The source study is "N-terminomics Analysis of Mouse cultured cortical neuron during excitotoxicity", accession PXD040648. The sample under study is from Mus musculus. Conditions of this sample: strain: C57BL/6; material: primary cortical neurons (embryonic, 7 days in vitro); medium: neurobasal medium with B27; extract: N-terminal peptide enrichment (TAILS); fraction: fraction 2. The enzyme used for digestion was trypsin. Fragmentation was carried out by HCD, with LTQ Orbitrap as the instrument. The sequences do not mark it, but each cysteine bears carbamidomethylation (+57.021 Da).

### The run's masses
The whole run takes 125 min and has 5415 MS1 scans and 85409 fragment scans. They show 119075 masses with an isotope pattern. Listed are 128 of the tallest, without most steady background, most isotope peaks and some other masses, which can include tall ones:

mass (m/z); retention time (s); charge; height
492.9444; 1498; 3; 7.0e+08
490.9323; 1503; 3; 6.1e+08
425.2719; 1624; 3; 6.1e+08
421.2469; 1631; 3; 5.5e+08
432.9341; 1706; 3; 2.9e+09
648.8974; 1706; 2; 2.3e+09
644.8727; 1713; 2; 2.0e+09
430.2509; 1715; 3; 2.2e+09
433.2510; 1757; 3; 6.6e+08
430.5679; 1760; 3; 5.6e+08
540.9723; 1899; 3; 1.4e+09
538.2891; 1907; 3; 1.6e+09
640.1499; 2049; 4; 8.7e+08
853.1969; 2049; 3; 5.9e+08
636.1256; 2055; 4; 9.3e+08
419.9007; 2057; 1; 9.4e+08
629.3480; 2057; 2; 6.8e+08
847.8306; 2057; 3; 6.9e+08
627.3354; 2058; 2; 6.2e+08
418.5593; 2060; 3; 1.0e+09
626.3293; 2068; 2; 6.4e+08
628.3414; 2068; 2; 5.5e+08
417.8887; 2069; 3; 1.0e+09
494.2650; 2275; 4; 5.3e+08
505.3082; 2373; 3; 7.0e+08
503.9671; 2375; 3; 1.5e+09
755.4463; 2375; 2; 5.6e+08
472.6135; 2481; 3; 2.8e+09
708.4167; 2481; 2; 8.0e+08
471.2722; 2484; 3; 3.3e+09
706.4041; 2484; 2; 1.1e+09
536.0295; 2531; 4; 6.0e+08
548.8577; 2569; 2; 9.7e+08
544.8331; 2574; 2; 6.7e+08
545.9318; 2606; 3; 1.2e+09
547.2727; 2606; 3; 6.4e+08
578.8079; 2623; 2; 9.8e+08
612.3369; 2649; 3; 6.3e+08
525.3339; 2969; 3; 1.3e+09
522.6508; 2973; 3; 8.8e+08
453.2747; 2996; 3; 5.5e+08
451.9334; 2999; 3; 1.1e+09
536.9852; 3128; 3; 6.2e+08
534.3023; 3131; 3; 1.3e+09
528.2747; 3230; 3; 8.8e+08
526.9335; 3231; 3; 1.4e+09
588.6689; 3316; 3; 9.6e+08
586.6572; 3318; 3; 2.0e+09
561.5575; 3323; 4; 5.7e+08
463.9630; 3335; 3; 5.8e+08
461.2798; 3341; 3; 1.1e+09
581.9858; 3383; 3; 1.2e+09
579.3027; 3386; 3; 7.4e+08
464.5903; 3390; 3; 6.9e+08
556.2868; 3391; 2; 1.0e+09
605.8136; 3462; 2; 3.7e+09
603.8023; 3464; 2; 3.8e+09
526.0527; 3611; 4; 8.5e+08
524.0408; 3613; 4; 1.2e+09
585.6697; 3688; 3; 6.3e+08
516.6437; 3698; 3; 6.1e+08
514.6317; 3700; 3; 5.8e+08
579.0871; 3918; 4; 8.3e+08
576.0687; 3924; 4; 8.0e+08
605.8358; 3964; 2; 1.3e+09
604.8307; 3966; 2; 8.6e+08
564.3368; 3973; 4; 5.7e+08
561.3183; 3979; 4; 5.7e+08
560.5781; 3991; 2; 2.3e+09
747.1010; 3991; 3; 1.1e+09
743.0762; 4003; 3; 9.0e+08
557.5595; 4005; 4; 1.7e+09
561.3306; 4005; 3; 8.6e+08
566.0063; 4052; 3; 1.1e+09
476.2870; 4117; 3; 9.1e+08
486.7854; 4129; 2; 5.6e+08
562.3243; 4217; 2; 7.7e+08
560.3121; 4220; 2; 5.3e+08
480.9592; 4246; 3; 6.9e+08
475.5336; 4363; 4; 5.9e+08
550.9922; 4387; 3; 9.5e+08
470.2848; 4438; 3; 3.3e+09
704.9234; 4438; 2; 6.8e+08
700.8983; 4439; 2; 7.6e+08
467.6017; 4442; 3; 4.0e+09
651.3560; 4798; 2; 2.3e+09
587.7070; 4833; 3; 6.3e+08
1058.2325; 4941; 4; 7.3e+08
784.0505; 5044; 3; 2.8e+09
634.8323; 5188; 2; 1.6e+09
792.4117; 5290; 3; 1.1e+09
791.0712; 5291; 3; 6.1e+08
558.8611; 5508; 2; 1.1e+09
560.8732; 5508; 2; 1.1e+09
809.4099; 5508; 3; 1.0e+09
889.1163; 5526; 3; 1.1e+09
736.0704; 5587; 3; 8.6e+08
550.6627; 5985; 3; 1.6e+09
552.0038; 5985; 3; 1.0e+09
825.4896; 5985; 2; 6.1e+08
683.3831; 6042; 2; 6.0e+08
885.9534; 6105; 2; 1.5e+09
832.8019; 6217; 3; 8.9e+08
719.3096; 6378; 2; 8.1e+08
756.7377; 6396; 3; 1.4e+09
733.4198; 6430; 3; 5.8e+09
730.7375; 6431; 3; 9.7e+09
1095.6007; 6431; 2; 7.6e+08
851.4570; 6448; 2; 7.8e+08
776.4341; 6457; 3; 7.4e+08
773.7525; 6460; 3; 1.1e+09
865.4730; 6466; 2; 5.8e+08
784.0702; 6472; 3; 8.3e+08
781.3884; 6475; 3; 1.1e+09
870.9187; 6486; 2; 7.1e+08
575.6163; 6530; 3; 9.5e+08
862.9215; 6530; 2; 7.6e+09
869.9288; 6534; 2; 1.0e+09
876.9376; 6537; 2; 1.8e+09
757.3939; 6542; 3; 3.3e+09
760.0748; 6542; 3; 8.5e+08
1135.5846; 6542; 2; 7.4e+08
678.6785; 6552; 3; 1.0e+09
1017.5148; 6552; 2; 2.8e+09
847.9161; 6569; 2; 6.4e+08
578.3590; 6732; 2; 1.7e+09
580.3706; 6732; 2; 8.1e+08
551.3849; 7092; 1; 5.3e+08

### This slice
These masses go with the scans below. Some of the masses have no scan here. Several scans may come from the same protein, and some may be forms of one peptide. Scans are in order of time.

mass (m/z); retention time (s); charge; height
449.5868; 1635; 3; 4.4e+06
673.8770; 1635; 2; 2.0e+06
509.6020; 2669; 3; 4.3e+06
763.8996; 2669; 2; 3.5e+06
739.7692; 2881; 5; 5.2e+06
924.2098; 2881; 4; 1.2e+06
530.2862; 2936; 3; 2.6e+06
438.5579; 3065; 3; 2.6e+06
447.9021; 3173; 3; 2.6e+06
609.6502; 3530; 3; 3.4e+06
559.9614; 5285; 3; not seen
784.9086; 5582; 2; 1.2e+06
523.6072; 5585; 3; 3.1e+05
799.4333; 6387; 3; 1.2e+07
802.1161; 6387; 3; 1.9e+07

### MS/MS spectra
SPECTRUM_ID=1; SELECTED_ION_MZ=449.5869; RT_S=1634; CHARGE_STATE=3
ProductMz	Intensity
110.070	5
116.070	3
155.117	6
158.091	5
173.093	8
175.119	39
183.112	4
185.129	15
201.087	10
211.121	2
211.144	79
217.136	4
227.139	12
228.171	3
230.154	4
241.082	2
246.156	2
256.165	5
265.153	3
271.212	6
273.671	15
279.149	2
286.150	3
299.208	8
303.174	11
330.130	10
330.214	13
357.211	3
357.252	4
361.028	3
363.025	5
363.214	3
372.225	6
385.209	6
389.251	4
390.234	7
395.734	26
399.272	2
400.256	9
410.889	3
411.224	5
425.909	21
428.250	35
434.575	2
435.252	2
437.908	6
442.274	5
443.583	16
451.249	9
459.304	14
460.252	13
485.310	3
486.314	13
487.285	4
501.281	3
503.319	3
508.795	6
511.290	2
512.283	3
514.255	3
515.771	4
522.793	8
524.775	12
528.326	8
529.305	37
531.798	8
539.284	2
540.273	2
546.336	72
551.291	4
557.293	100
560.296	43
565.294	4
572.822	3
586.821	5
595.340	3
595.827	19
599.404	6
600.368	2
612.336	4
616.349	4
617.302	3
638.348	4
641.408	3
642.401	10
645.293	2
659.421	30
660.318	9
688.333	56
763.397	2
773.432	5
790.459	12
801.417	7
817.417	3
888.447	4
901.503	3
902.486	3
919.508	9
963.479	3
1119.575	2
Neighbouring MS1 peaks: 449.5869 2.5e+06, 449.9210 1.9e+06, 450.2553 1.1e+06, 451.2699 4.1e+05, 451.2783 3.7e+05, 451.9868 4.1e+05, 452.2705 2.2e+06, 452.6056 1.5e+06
Best candidate: AK[Dimethyl]AEEMLSK[Dimethyl]QR, probability 90%
From: Growth factor receptor-bound protein 2 (Grb2, Q60631)
Fragment ions: b5+ (557.293); b2-NH3+ (211.144); y4+ (546.336); b6+ (688.333); y9++ (560.296); y1+ (175.119); y4-NH3+ (529.305); b4+ (428.250); y5+ (659.421); y6++ (395.734); y10+++ (425.909); prec-H2O+++ (443.583); y4++ (273.671); y3+ (459.304); y5++ (330.214); y7++ (460.252); y8++ (524.775); y6+ (790.459); y2+ (303.174); y5-NH3+ (642.401); int(AE) (201.087); int(AEE) (330.130); a4+ (400.256); y7-H2O++ (451.249); y7+ (919.508); int(AE-CO) (173.093); b9++ (522.793); b3+ (299.208); y4-H2O+ (528.326); b7+ (801.417); a3+ (271.212); int(SK[Dimethyl]Q) (372.225); y6-NH3+ (773.432); b10++ (586.821); b4-NH3+ (411.224); y3-NH3+ (442.274); y1-NH3+ (158.091); y8-H2O++ (515.771); y9-H2O++ (551.291); int(LSK[Dimethyl]) (357.252); y3++ (230.154); b8+ (888.447); y7-H2O+ (901.503); y2-NH3+ (286.150); int(LSK[Dimethyl]Q) (485.310); y5-H2O+ (641.408); int(K[Dimethyl]AE) (357.211); y7-NH3+ (902.486); b2+ (228.171); y9+ (1119.575); b5-H2O+ (539.284); b5++ (279.149); b5-NH3+ (540.273)

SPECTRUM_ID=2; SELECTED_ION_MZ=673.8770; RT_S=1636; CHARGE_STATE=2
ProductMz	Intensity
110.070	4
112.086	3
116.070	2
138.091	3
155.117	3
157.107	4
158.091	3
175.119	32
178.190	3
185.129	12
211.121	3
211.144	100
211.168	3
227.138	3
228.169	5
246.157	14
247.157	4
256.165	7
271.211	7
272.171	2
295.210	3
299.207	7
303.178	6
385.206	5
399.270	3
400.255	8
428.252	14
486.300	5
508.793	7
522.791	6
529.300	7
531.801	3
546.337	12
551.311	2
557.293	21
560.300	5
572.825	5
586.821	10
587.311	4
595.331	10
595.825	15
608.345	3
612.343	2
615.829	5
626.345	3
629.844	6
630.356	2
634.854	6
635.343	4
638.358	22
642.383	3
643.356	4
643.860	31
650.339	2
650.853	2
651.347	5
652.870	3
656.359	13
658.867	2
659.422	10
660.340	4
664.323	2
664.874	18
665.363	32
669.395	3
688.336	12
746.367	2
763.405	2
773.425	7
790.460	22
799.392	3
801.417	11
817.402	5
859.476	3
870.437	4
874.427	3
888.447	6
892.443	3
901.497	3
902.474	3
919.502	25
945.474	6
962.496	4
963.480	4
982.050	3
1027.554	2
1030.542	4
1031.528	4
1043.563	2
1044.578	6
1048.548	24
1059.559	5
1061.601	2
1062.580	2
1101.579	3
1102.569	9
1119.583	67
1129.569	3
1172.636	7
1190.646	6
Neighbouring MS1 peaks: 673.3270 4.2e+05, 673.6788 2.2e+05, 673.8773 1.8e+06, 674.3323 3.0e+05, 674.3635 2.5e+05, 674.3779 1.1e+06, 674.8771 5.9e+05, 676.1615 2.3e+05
The same neutral mass as scan 1, in a different charge state and at about the same time. Shared peaks include that scan's y1+, y2+, y4+, y5+, y6+, y7+, y9+ and y9++.
Best candidate: AK[Dimethyl]AEEMLSK[Dimethyl]QR, probability 90%
From: Growth factor receptor-bound protein 2 (Grb2, Q60631)
Fragment ions: b2-NH3+ (211.144); y9+ (1119.583); prec-NH3++ (665.363); y1+ (175.119); y7+ (919.502); y8+ (1048.548); y6+ (790.460); y10++ (638.358); b5+ (557.293); prec-H2O++ (664.874); b4+ (428.252); y4+ (546.337); b6+ (688.336); b7+ (801.417); y5+ (659.422); b10++ (586.821); a4+ (400.255); a5+ (529.300); a7+ (773.425); b3+ (299.207); b10+ (1172.636); a3+ (271.211); b9+ (1044.578); y10-NH3++ (629.844); b9++ (522.791); y2+ (303.178); b8+ (888.447); y9++ (560.300); b2+ (228.169); y1-H2O+ (157.107); b8-H2O+ (870.437); a6+ (660.340); y8-NH3+ (1031.528); y8-H2O+ (1030.542); y1-NH3+ (158.091); y7-NH3+ (902.474); y9-H2O+ (1101.579); y7-H2O+ (901.497); R-NH3 immonium (112.086); b9-NH3+ (1027.554)

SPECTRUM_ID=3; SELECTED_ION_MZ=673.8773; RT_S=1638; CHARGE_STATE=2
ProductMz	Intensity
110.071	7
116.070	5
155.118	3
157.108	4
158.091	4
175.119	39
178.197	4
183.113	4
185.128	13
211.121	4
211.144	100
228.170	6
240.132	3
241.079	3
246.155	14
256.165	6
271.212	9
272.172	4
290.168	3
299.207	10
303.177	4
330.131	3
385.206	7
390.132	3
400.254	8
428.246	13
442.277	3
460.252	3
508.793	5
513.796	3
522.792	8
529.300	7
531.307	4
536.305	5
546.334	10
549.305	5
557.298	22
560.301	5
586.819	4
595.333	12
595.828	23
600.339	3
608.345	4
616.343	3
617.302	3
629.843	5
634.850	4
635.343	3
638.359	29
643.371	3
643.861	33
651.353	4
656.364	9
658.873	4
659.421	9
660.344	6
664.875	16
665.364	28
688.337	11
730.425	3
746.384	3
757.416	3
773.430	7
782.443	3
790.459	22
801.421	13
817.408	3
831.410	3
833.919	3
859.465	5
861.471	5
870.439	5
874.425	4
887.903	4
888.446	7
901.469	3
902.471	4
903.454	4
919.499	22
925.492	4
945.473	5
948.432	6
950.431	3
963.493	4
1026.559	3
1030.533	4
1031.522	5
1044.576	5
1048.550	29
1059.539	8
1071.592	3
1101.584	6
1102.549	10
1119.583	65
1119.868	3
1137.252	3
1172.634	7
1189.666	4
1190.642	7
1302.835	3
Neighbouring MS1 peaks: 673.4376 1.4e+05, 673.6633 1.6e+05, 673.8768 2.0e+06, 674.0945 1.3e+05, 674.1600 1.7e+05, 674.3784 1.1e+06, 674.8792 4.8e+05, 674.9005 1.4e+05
Same precursor as scan 2 and at about the same time. Recurring here: that scan's y4+, y5+, y6+, y7+, y8+, y9+, y9++ and y10++.
Best candidate: AK[Dimethyl]AEEMLSK[Dimethyl]QR, probability 90%
From: Growth factor receptor-bound protein 2 (Grb2, Q60631)
Fragment ions: b2-NH3+ (211.144); y9+ (1119.583); y1+ (175.119); y10++ (638.359); y8+ (1048.550); prec-NH3++ (665.364); y6+ (790.459); b5+ (557.298); y7+ (919.499); prec-H2O++ (664.875); b4+ (428.246); b7+ (801.421); b6+ (688.337); y9-NH3+ (1102.549); y4+ (546.334); b3+ (299.207); y5+ (659.421); a3+ (271.212); b9++ (522.792); a4+ (400.254); b10+ (1172.634); b8+ (888.446); y4-NH3+ (529.300); y6-NH3+ (773.430); b2+ (228.170); y9-H2O+ (1101.584); b9+ (1044.576); b8-H2O+ (870.439); y8-NH3+ (1031.522); y10-NH3++ (629.843); y9++ (560.301); y2+ (303.177); y8-H2O+ (1030.533); y7-NH3+ (902.471); b10++ (586.819); y1-H2O+ (157.108); y1-NH3+ (158.091); y3-NH3+ (442.277); int(EEM) (390.132); int(AEE) (330.131); y7++ (460.252); b9-H2O+ (1026.559); b9-H2O++ (513.796)

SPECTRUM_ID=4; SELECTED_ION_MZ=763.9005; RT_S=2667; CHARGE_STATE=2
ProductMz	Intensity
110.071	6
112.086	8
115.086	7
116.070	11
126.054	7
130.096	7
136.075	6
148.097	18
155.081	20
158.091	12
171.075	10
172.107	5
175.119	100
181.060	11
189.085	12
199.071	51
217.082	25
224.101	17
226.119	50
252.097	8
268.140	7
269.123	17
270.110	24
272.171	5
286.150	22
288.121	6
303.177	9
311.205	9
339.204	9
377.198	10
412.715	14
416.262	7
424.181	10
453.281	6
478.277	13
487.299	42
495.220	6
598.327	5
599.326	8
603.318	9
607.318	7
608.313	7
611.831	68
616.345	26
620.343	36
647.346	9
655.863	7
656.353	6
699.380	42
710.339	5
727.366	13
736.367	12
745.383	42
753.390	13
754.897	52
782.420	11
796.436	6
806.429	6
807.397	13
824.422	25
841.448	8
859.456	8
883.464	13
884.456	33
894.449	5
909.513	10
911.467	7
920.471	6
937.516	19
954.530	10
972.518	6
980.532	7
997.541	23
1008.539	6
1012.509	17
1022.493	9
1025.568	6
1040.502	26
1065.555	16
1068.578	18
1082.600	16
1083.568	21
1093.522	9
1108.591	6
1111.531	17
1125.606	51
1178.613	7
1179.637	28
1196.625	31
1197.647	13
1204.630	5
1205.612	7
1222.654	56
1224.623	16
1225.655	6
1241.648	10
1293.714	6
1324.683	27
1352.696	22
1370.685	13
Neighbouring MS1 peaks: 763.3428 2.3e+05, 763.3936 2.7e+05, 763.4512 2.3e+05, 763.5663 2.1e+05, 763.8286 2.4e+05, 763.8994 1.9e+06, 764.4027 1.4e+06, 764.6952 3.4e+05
Best candidate: ESAPGALREEALQR, probability 99%
From: Glutathione hydrolase 7 (Ggt7, Q99JP7)
Fragment ions: y1+ (175.119); y11-NH3++ (611.831); y11-NH3+ (1222.654); prec-H2O++ (754.897); y10-NH3+ (1125.606); b2-H2O+ (199.071); int(APG) (226.119); y6+ (745.383); y4+ (487.299); y13++ (699.380); y11++ (620.343); y7-NH3+ (884.456); a12+ (1196.625); a13+ (1324.683); y5+ (616.345); b10+ (1040.502); b2+ (217.082); b3-H2O+ (270.110); y8-NH3+ (997.541); b13+ (1352.696); y2-NH3+ (286.150); int(PG) (155.081); y9-NH3+ (1068.578); b11+ (1111.531); a10+ (1012.509); b12+ (1224.623); y6-H2O+ (727.366); y7-H2O+ (883.464); a2+ (189.085); y1-NH3+ (158.091); b8+ (782.420); b5-H2O+ (424.181); b10-H2O+ (1022.493); y12-NH3++ (647.346); b11-H2O+ (1093.522); y2+ (303.177); int(PGAL) (339.204); R-NH3 immonium (112.086); y12++ (655.863); b9+ (911.467); y3+ (416.262); b7-H2O+ (608.313); b3+ (288.121); b6-H2O+ (495.220); y5-H2O+ (598.327)

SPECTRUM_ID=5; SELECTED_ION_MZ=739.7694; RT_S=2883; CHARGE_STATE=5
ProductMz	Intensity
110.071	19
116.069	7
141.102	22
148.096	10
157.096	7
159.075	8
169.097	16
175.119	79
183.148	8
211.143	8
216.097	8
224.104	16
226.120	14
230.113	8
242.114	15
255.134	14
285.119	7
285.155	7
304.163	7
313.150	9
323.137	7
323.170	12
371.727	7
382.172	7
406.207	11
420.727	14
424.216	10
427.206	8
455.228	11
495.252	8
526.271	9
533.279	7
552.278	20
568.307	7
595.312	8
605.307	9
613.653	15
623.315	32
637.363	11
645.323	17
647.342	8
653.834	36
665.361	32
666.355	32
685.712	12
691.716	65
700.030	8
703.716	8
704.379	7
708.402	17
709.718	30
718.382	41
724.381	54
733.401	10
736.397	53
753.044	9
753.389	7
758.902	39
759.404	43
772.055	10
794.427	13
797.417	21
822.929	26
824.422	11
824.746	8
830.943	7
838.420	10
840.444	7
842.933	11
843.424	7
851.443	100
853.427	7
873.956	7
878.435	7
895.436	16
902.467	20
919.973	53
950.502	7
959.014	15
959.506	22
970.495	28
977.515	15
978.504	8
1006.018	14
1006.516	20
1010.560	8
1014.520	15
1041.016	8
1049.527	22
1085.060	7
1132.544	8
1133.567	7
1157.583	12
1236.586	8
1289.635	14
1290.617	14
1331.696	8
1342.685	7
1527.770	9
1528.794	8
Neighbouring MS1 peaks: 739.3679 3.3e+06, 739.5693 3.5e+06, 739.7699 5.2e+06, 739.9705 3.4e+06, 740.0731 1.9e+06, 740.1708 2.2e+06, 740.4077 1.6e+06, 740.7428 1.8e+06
Best candidate: APPQTQLPSGASSGTGSASATHGGAPLPGTRGPGASVHDR with an M+2 precursor, probability 99%
From: Large proline-rich protein BAG6 (Bag6, Q9Z1R2)
Fragment ions: y18++ (851.443); y1+ (175.119); b7+ (736.397); y19++ (919.973); y15++ isotope (759.404); b7-H2O+ (718.382); y15++ (758.902); y13++ (653.834); b6+ (623.315); int(PPQTQL) (665.361); y20++ (970.495); y17++ (822.929); y22++ (1049.527); b10-H2O+ (959.506); a2+ (141.102); b9-H2O+ (902.467); int(PPQTQ) (552.278); y21++ isotope (1006.516); H immonium (110.071); y13-NH3++ (645.323); a7+ (708.402); int(PSG-H2O) (224.104); y9+ (895.436); b2+ (169.097); int(PSG) (242.114); b10+ (977.515); y19+++ (613.653); y21++ (1006.018); y13-NH3+ (1289.635); int(PQ) (226.120); y16++ (794.427); int(PPQ) (323.170); y27+++ (824.422); int(PQTQ) (455.228); y18-NH3++ (842.933); int(PPQT) (424.216); y8+ (838.420); y12++ (605.307); int(PSGA) (313.150); y4+ (526.271); y20+++ (647.342); int(LP) (211.143); int(AS) (159.075); y22-NH3++ (1041.016); int(QT) (230.113); b5+ (495.252); y22+++ (700.030); y3+ (427.206); int(LP-CO) (183.148); int(SGA) (216.097); y28+++ (853.427); int(PQTQL) (568.307); y23++ (1085.060)

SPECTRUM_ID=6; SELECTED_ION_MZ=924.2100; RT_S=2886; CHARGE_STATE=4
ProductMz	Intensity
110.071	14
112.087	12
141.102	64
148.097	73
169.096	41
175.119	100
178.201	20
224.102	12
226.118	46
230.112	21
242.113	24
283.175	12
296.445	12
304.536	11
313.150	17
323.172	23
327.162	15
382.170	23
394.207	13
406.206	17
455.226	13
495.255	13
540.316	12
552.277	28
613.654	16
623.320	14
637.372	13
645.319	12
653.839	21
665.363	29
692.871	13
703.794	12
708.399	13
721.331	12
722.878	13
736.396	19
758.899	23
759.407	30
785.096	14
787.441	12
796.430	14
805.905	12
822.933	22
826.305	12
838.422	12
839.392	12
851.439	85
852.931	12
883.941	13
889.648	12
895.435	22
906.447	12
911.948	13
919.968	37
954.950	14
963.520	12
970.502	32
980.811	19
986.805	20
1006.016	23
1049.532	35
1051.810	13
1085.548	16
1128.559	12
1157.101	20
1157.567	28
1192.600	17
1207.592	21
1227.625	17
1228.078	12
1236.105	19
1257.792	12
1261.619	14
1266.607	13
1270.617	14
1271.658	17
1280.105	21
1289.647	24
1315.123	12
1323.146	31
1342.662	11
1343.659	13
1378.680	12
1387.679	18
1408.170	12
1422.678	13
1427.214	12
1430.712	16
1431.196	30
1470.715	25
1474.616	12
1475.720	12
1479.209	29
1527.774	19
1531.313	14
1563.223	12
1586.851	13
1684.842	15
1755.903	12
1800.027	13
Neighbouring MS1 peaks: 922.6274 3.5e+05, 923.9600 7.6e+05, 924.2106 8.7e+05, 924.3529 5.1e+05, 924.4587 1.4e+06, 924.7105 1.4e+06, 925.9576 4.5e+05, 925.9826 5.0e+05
Best candidate: APPQTQLPSGASSGTGSASATHGGAPLPGTRGPGASVHDR with an M+1 precursor, probability 98%
From: Large proline-rich protein BAG6 (Bag6, Q9Z1R2)
Fragment ions: y1+ (175.119); y18++ (851.439); a2+ (141.102); int(PQ) (226.118); b2+ (169.096); y19++ (919.968); y22++ (1049.532); y20++ (970.502); y29++ (1323.146); y15++ isotope (759.407); int(PPQTQL) (665.363); y33++ (1479.209); int(PPQTQ) (552.277); y33-NH3++ (1470.715); y13-NH3+ (1289.647); int(PSG) (242.113); y21++ (1006.016); y15++ (758.899); int(PPQ) (323.172); y9+ (895.435); y17++ (822.933); y26++ (1207.592); int(QT) (230.112); y13++ (653.839); y27++ (1236.105); b7+ (736.396); int(PSGA) (313.150); y12-NH3+ (1192.600); y19+++ (613.654); y32++ (1430.712); y18-NH3+ (1684.842); H immonium (110.071); y28-H2O++ (1270.617); b6+ (623.320); b14-H2O+ (1261.619); a7+ (708.399); b5+ (495.255); int(PQTQ) (455.226); b4+ (394.207); y8+ (838.422); y13-NH3++ (645.319); int(PSG-H2O) (224.102); R-NH3 immonium (112.087); y31-NH3++ (1378.680); y24++ (1128.559)

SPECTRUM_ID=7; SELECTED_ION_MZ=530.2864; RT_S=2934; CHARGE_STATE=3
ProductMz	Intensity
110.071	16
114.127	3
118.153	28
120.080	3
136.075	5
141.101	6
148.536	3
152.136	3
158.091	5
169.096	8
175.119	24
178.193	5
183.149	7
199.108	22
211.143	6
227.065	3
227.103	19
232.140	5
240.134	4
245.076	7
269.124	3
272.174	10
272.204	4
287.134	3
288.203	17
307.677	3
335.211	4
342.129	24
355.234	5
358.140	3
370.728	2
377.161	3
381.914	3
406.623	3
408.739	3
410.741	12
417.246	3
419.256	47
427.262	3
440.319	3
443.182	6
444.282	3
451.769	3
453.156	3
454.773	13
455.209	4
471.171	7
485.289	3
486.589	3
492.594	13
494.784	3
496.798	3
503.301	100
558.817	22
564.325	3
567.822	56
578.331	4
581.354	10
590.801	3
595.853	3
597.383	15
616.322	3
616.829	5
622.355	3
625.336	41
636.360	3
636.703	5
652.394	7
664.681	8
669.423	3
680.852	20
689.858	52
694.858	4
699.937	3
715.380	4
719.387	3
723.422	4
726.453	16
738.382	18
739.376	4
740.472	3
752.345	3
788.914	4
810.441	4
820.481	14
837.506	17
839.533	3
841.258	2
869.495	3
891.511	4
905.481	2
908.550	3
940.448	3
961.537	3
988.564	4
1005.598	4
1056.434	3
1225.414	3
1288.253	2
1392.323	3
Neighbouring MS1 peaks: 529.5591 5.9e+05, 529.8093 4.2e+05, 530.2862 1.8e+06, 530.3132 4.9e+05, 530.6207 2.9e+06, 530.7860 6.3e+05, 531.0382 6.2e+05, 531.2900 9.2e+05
Best candidate: LPEDEPAPAAPLRGR, probability 99%
From: Glutathione hydrolase 7 (Ggt7, Q99JP7)
Fragment ions: y10++ (503.301); y11++ (567.822); y13++ (689.858); y8++ (419.256); y12++ (625.336); int(PED) (342.129); y1+ (175.119); int(PE-CO) (199.108); y11-H2O++ (558.817); y13-H2O++ (680.852); int(PE) (227.103); y14++ (738.382); y8+ (837.506); y8-NH3+ (820.481); y9++ (454.773); y14+++ (492.594); y8-NH3++ (410.741); y5-NH3+ (581.354); int(PA) (169.096); a2+ (183.149); y6-NH3+ (652.394); int(ED) (245.076); int(PEDE) (471.171); int(PA-CO) (141.101); b2+ (211.143); y12-NH3++ (616.829); y1-NH3+ (158.091); y2+ (232.140); y10-NH3+ (988.564); b4+ (455.209); y9-NH3+ (891.511); y10+ (1005.598); int(APA) (240.134); y6++ (335.211); y7-NH3+ (723.422); y9+ (908.550); y10-NH3++ (494.784); b7+ (752.345); int(ED-H2O) (227.065); y7++ (370.728)

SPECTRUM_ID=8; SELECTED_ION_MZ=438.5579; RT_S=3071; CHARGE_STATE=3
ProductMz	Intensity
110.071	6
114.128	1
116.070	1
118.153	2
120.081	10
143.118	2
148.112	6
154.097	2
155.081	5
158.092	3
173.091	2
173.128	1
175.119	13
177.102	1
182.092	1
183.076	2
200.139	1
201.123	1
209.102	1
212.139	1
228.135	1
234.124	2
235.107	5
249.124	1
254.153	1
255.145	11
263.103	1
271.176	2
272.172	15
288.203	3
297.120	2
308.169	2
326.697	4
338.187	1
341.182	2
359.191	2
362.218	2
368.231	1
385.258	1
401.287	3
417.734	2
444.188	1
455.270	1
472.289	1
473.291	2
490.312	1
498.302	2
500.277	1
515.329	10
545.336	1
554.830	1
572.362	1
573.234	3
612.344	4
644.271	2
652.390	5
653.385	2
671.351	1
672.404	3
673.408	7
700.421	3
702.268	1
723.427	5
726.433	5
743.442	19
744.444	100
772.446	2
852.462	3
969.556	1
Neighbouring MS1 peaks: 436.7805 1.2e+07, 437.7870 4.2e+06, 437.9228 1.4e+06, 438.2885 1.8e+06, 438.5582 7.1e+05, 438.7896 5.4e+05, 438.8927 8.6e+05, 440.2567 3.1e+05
Best candidate: QADFEAHNILR, probability 99%
From: GMP synthase [glutamine-hydrolyzing] (Gmps, Q3THK7)
Fragment ions: y1+ (175.119); F immonium (120.081); y4+ (515.329); H immonium (110.071); y6+ (723.427); y5+ (652.390); y5++ (326.697); y3+ (401.287); b5-H2O+ (573.234); y2+ (288.203); y1-NH3+ (158.092); y7+ (852.462); b3-H2O+ (297.120); y6++ (362.218); b2-NH3+ (183.076); b6-H2O+ (644.271); y7-H2O++ (417.734); y2-NH3+ (271.176); y4-NH3+ (498.302); b4-H2O+ (444.188); b2-H2O+ (182.092); y8++ (500.277)

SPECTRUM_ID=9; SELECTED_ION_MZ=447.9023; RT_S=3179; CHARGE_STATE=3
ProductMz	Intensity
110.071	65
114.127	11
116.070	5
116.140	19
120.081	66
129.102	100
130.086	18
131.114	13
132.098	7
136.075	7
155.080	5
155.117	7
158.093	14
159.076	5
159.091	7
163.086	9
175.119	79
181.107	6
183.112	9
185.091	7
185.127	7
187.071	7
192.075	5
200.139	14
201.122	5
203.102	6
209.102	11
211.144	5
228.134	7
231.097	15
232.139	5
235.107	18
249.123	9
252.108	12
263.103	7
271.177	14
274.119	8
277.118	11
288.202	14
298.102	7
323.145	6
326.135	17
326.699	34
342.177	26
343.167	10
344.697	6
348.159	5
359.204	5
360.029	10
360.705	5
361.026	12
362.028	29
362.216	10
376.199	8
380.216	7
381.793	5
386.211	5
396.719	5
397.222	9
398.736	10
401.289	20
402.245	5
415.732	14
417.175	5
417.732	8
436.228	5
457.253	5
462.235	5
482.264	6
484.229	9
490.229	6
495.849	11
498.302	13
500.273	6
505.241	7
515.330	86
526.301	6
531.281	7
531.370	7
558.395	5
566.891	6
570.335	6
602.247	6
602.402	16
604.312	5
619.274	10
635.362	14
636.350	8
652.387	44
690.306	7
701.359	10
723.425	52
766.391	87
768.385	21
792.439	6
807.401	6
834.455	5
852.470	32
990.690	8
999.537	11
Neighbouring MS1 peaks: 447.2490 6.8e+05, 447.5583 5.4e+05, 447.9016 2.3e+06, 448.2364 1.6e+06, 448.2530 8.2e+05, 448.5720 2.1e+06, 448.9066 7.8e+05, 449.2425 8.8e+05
Compared with scan 8, this peptide measures about 28.03 Da heavier. The peaks in common include that scan's y3+, y4+, y5+, y5++, y6+, y6++, y7+ and y8++.
Best candidate: [Dimethyl]-QADFEAHNILR, probability 90%
From: GMP synthase [glutamine-hydrolyzing] (Gmps, Q3THK7)
Fragment ions: a1+ (129.102); y4+ (515.330); y1+ (175.119); F immonium (120.081); H immonium (110.071); y6+ (723.425); y5+ (652.387); y5++ (326.699); y7+ (852.470); y3+ (401.289); int(DF-CO) (235.107); b3-NH3+ (326.135); y2-NH3+ (271.177); a2+ (200.139); y2+ (288.202); y1-NH3+ (158.093); y5-NH3+ (635.362); y4-NH3+ (498.302); int(HN) (252.108); int(AH) (209.102); y8+ (999.537); int(FE) (277.118); y6++ (362.216); b5+ (619.274); int(FE-CO) (249.123); y7-H2O++ (417.732); int(AD) (187.071); b2+ (228.134); b6+ (690.306); int(DF) (263.103); b5-NH3+ (602.247); int(AHN) (323.145); y8++ (500.273); int(AH-CO) (181.107); b4+ (490.229); int(AD-CO) (159.076); y7-H2O+ (834.455); a4+ (462.235); int(AHNI) (436.228)

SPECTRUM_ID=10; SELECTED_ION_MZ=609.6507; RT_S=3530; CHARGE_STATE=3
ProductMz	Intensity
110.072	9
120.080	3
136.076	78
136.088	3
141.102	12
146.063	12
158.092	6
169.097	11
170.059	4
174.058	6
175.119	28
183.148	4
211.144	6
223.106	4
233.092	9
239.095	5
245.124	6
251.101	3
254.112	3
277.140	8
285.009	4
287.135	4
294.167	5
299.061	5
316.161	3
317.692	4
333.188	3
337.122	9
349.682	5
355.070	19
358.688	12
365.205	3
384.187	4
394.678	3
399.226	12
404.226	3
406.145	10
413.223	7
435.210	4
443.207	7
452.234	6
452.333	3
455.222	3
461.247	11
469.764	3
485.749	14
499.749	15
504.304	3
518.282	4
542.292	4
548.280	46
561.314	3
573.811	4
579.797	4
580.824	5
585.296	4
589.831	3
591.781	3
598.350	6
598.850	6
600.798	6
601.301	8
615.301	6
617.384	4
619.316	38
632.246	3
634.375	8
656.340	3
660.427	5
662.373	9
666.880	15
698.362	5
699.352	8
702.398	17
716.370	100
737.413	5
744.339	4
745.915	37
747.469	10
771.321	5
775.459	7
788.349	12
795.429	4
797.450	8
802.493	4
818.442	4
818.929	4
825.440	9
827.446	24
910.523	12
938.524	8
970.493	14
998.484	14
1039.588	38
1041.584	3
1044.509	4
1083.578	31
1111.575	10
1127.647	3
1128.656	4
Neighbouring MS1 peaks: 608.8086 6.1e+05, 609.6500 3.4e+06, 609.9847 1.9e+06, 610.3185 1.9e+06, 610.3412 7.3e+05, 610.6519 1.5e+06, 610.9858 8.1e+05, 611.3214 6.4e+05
Best candidate: [Acetyl]-MYSAHRPLIPASGAASR, probability 99%
From: Isoform 2 of Protein capicua homolog (Cic, Q924A2-2)
Fragment ions: y8+ (716.370); Y immonium (136.076); y6+ (548.280); y7+ (619.316); y11+ (1039.588); y15++ (745.915); a9+ (1083.578); y1+ (175.119); y16++ (827.446); y14++ (702.398); y13++ (666.880); b8++ (499.749); a8+ (970.493); b8+ (998.484); a1+ (146.063); y8++ (358.688); int(PA-CO) (141.102); b6+ (788.349); y5+ (461.247); int(PA) (169.097); b9+ (1111.575); b3-H2O+ (406.145); int(YS-H2O) (233.092); H immonium (110.072); b2+ (337.122); y7-H2O+ (601.301); b7++ (443.207); y1-NH3+ (158.092); y12++ isotope (598.850); b1+ (174.058); int(PL) (211.144); int(SAHR) (452.234); y12++ (598.350); y2-NH3+ (245.124); y8-H2O+ (698.362); y8-H2O++ (349.682); b6-NH3+ (771.321); int(HR) (294.167); int(YS-CO) (223.106); int(PL-CO) (183.148); y16-H2O++ (818.442); y16-NH3++ (818.929); int(ASGA) (287.135); int(PASGA) (384.187); b5+ (632.246); b6++ (394.678); y3-NH3+ (316.161); int(HRPL) (504.304); y3+ (333.188); y12-NH3++ (589.831); int(AHR) (365.205); int(YS) (251.101); y4+ (404.226); int(PASGAA) (455.222)

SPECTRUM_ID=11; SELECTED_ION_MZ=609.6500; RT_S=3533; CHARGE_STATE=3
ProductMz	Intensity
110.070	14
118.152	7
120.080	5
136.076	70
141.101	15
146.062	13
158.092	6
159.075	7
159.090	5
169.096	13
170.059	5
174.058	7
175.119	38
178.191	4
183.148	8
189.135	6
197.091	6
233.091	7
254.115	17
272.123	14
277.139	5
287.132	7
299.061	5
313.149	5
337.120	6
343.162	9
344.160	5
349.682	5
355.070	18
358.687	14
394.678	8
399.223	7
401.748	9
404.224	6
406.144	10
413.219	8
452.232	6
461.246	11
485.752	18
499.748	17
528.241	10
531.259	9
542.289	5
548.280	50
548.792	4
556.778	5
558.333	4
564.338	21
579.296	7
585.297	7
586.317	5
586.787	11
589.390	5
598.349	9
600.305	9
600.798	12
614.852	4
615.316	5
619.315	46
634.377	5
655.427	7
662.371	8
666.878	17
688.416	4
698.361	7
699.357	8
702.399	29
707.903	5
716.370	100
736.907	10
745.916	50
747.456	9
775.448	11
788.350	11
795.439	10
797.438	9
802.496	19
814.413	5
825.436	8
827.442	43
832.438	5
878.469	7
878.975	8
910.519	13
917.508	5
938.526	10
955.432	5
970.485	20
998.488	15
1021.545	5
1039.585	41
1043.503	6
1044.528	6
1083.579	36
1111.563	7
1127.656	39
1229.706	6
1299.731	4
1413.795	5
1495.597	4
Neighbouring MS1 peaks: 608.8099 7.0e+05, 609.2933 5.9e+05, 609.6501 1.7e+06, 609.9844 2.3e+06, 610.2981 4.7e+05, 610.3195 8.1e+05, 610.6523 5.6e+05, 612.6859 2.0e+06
The same precursor as scan 10 and at about the same time. Recurring here: that scan's y8+, y8++, y11+, y12++, y13++, y14++, y15++ and y16++.
Best candidate: [Acetyl]-MYSAHRPLIPASGAASR, probability 99%
From: Isoform 2 of Protein capicua homolog (Cic, Q924A2-2)
Fragment ions: y8+ (716.370); Y immonium (136.076); y15++ (745.916); y6+ (548.280); y7+ (619.315); y16++ (827.442); y11+ (1039.585); y1+ (175.119); a9+ (1083.579); y14++ (702.399); y13++ (666.878); b8++ (499.748); b8+ (998.488); int(PA-CO) (141.101); H immonium (110.070); y8++ (358.687); int(PA) (169.096); a1+ (146.062); y5+ (461.246); b6+ (788.350); y15-H2O++ (736.907); b3-H2O+ (406.144); y6-NH3+ (531.259); y12++ (598.349); b6++ (394.678); b1+ (174.058); b9+ (1111.563); y8-H2O+ (698.361); int(SA) (159.075); y1-NH3+ (158.092); b2+ (337.120); y4+ (404.224); int(PASG) (313.149); y8-H2O++ (349.682)

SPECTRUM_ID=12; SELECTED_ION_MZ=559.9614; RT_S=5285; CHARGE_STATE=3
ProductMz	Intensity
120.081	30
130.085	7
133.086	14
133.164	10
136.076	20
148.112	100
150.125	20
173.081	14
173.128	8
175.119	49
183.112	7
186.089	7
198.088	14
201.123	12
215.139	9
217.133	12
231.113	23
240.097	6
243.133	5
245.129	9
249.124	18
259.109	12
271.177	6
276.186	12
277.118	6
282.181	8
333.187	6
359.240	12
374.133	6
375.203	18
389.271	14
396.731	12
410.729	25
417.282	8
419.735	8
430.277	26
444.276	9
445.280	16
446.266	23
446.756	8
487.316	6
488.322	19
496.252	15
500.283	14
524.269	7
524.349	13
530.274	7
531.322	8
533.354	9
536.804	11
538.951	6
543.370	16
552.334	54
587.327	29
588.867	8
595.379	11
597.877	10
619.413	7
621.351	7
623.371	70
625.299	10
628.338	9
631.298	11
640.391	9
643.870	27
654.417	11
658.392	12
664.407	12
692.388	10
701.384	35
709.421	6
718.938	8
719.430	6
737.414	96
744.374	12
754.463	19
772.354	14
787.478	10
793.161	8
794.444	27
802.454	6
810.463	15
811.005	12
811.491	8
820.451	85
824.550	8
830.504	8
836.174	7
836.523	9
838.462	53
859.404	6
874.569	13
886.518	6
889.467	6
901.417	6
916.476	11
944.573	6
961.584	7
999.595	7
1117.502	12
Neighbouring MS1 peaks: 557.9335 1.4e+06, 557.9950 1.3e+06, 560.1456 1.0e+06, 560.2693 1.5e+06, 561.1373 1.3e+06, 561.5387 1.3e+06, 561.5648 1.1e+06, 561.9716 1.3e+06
Best candidate: EFDLTK[Dimethyl]EEDLAALR, probability 90%
From: Dynamin-like GTPase OPA1, mitochondrial (Opa1, P58281)
Fragment ions: y1+ (175.119); y12++ (701.384); F immonium (120.081); y10++ (587.327); y11++ (643.870); y4+ (430.277); a2+ (249.124); y3+ (359.240); b9-H2O+ (1117.502); y6+ (658.392); b2-H2O+ (259.109); y9++ (536.804); y8+ (916.476); b2+ (277.118); b3-H2O+ (374.133); y2-NH3+ (271.177)

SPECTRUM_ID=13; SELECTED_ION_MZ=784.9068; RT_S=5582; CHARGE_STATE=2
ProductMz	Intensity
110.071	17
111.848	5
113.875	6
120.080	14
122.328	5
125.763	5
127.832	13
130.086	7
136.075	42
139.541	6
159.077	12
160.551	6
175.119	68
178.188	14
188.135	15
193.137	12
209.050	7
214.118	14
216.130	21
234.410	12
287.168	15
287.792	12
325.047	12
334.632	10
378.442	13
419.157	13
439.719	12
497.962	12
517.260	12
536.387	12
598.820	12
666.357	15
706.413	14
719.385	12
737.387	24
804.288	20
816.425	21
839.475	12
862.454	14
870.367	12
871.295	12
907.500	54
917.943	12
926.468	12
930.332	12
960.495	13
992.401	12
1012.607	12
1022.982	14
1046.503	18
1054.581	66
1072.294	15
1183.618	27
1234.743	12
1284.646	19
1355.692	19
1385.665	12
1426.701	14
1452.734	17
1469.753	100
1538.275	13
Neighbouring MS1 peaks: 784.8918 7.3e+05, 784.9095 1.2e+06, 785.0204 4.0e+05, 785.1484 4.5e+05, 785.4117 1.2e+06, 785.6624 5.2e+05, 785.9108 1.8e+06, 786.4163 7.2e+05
Best candidate: [Dimethyl]-ANATEFGLASGVFTR, probability 90%
From: Cytosolic 10-formyltetrahydrofolate dehydrogenase (Aldh1l1, Q8R0Y6)
Fragment ions: y14+ (1469.753); y1+ (175.119); y10+ (1054.581); y9+ (907.500); y11+ (1183.618); y7+ (737.387); y12+ (1284.646); y13+ (1355.692); y14-NH3+ (1452.734); y6+ (666.357); b2+ (214.118); F immonium (120.080); int(AS) (159.077); y7-H2O+ (719.385)

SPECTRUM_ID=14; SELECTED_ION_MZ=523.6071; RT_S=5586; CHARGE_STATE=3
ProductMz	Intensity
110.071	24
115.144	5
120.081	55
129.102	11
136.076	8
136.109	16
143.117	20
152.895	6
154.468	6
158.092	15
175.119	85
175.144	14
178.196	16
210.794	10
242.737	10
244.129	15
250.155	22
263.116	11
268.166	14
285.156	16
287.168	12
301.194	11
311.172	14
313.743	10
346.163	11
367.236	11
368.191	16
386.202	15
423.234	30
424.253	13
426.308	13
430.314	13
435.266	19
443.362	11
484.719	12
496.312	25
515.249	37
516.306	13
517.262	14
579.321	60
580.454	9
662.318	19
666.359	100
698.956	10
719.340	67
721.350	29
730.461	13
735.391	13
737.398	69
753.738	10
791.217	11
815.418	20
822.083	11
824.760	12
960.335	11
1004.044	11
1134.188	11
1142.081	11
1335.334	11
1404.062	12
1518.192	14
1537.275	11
The same neutral mass as scan 13, at another charge and at about the same time. Shared peaks include scan 13's y1+, y6+ and y7+.
Best candidate: [Dimethyl]-ANATEFGLASGVFTR, probability 90%
From: Cytosolic 10-formyltetrahydrofolate dehydrogenase (Aldh1l1, Q8R0Y6)
Fragment ions: y6+ (666.359); y1+ (175.119); y7+ (737.398); b7+ (719.340); y5+ (579.321); F immonium (120.081); b5+ (515.249); y3+ (423.234); b6+ (662.318); b4-H2O+ (368.191); b3+ (285.156); int(SGV) (244.129); y1-NH3+ (158.092); b4+ (386.202)

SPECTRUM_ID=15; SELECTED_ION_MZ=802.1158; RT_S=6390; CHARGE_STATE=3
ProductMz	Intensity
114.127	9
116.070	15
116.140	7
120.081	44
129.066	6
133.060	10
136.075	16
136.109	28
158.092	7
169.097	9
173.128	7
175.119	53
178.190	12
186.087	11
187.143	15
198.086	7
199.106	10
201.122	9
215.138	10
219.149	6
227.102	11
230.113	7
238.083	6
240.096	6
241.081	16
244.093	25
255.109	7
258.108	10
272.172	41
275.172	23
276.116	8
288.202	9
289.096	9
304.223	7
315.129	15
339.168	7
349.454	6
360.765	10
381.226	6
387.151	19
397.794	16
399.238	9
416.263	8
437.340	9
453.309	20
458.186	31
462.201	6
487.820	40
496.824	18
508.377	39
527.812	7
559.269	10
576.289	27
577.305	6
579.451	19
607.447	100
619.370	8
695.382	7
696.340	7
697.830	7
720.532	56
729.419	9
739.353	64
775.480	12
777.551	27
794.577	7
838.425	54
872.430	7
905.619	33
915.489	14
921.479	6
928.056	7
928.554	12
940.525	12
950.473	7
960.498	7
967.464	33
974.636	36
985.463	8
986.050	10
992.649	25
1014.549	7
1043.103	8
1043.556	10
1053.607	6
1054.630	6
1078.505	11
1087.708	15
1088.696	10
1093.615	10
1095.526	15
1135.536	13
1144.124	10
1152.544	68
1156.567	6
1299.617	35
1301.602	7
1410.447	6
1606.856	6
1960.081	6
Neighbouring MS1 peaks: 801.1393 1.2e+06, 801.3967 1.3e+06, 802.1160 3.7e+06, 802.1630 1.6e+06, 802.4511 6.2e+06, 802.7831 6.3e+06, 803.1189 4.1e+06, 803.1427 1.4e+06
Best candidate: [Dimethyl:2H(4)]-MK[Dimethyl:2H(4)]IAVIGQSLFGQEVYCQLR, probability 90%
From: Cytosolic 10-formyltetrahydrofolate dehydrogenase (Aldh1l1, Q8R0Y6)
Fragment ions: b5+ (607.447); y9+ (1152.544); y5+ (739.353); b6+ (720.532); y6+ (838.425); y1+ (175.119); F immonium (120.081); b9-H2O++ (487.820); b4+ (508.377); b9-H2O+ (974.636); y10+ (1299.617); y7+ (967.464); b8+ (905.619); a1+ (136.109); y4+ (576.289); b7+ (777.551); b9+ (992.649); b8++ (453.309); a5+ (579.451); b9++ (496.824); Y immonium (136.075); b10-H2O+ (1087.708); y8+ (1095.526); int(GQE) (315.129); y9-NH3+ (1135.536); int(GQ) (186.087); y8-NH3+ (1078.505); int(QE) (258.108); b17-H2O++ (986.050); y4-NH3+ (559.269); b6++ (360.765); b10-NH3+ (1088.696); y3-NH3+ (399.238); y2+ (288.202); b3+ (437.340); int(SL) (201.122); int(CQ) (289.096); y3+ (416.263); y1-NH3+ (158.092); int(SL-CO) (173.128); b5++ (304.223); int(QE-CO) (230.113); int(FGQE) (462.201); int(QE-H2O) (240.096)

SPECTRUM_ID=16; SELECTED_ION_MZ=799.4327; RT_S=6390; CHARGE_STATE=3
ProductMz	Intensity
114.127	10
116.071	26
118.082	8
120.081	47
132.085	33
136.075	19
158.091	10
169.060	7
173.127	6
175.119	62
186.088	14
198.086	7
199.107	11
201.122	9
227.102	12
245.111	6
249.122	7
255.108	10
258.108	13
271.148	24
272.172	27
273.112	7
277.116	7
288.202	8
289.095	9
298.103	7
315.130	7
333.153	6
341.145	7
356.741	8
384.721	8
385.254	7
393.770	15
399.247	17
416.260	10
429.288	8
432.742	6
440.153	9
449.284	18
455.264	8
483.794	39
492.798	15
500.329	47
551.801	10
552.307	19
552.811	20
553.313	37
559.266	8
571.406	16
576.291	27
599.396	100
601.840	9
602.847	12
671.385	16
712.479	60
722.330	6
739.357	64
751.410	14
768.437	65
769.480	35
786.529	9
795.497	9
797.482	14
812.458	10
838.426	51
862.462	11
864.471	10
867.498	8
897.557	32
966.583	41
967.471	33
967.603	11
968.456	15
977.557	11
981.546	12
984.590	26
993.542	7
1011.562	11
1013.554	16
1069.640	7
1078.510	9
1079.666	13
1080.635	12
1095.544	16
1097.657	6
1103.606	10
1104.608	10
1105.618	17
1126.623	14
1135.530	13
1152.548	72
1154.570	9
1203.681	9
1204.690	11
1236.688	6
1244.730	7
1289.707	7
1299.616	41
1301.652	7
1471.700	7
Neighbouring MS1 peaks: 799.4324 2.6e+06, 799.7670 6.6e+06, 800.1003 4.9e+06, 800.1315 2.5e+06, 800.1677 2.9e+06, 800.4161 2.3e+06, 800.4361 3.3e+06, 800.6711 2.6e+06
Against scan 15, the neutral mass is about 8.05 Da lighter. Recurring here: that scan's y2+, y3+, y4+, y5+, y6+, y7+, y9+ and y10+. Moved by the same mass, divided by the ion's charge: scan 15's b3+ to 429.288, b4+ to 500.329, b5+ to 599.396, b6+ to 712.479, b6++ to 356.741.
Best candidate: [Dimethyl]-MK[Dimethyl]IAVIGQSLFGQEVYCQLR, probability 90%
From: Cytosolic 10-formyltetrahydrofolate dehydrogenase (Aldh1l1, Q8R0Y6)
Fragment ions: b5+ (599.396); y9+ (1152.548); y5+ (739.357); y1+ (175.119); b6+ (712.479); y6+ (838.426); b4+ (500.329); F immonium (120.081); y10+ (1299.616); b9-H2O+ (966.583); b9-H2O++ (483.794); y7+ (967.471); a1+ (132.085); b8+ (897.557); y4+ (576.291); b9+ (984.590); Y immonium (136.075); b8++ (449.284); b9++ (492.798); int(GQ) (186.088); int(QE) (258.108); y9-NH3+ (1135.530); b10-H2O+ (1079.666); b10-NH3+ (1080.635); y3+ (416.260); y1-NH3+ (158.091); int(CQ) (289.095); int(SL) (201.122); y8-NH3+ (1078.510); b3+ (429.288); y2+ (288.202); y4-NH3+ (559.266); b6++ (356.741); b7++ (385.254); int(GQE) (315.130); b11+ (1244.730); int(FGQ) (333.153); int(SL-CO) (173.127); y5-NH3+ (722.330)

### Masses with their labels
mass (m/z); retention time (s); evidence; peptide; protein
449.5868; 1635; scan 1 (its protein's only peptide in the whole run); AK[Dimethyl]AEEMLSK[Dimethyl]QR; Grb2 (rests on one peptide)
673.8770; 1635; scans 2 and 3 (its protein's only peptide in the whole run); AK[Dimethyl]AEEMLSK[Dimethyl]QR; Grb2 (rests on one peptide)
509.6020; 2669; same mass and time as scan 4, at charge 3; ESAPGALREEALQR; Ggt7
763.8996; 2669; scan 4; ESAPGALREEALQR; Ggt7
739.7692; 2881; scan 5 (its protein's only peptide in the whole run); APPQTQLPSGASSGTGSASATHGGAPLPGTRGPGASVHDR with an M+2 precursor; Bag6 (rests on one peptide)
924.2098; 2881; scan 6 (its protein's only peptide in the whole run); APPQTQLPSGASSGTGSASATHGGAPLPGTRGPGASVHDR with an M+1 precursor; Bag6 (rests on one peptide)
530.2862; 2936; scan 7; LPEDEPAPAAPLRGR; Ggt7
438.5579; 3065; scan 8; QADFEAHNILR; Gmps
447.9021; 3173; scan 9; [Dimethyl]-QADFEAHNILR; Gmps
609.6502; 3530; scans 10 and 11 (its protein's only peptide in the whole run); [Acetyl]-MYSAHRPLIPASGAASR; Cic (rests on one peptide)
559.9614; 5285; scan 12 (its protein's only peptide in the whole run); EFDLTK[Dimethyl]EEDLAALR; Opa1 (rests on one peptide)
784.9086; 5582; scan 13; [Dimethyl]-ANATEFGLASGVFTR; Aldh1l1
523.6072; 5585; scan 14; [Dimethyl]-ANATEFGLASGVFTR; Aldh1l1
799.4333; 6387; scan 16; [Dimethyl]-MK[Dimethyl]IAVIGQSLFGQEVYCQLR; Aldh1l1
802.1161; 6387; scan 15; [Dimethyl:2H(4)]-MK[Dimethyl:2H(4)]IAVIGQSLFGQEVYCQLR; Aldh1l1

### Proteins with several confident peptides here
- Scans 4 and 7: 2 peptides of Glutathione hydrolase 7 (Ggt7, Q99JP7). These scans cover residues 30-44 and 207-220 of its 662 residues.
- Scans 13, 14, 15 and 16: 2 peptides of Cytosolic 10-formyltetrahydrofolate dehydrogenase (Aldh1l1, Q8R0Y6). These scans cover residues 1-20 and 827-841 of its 902 residues.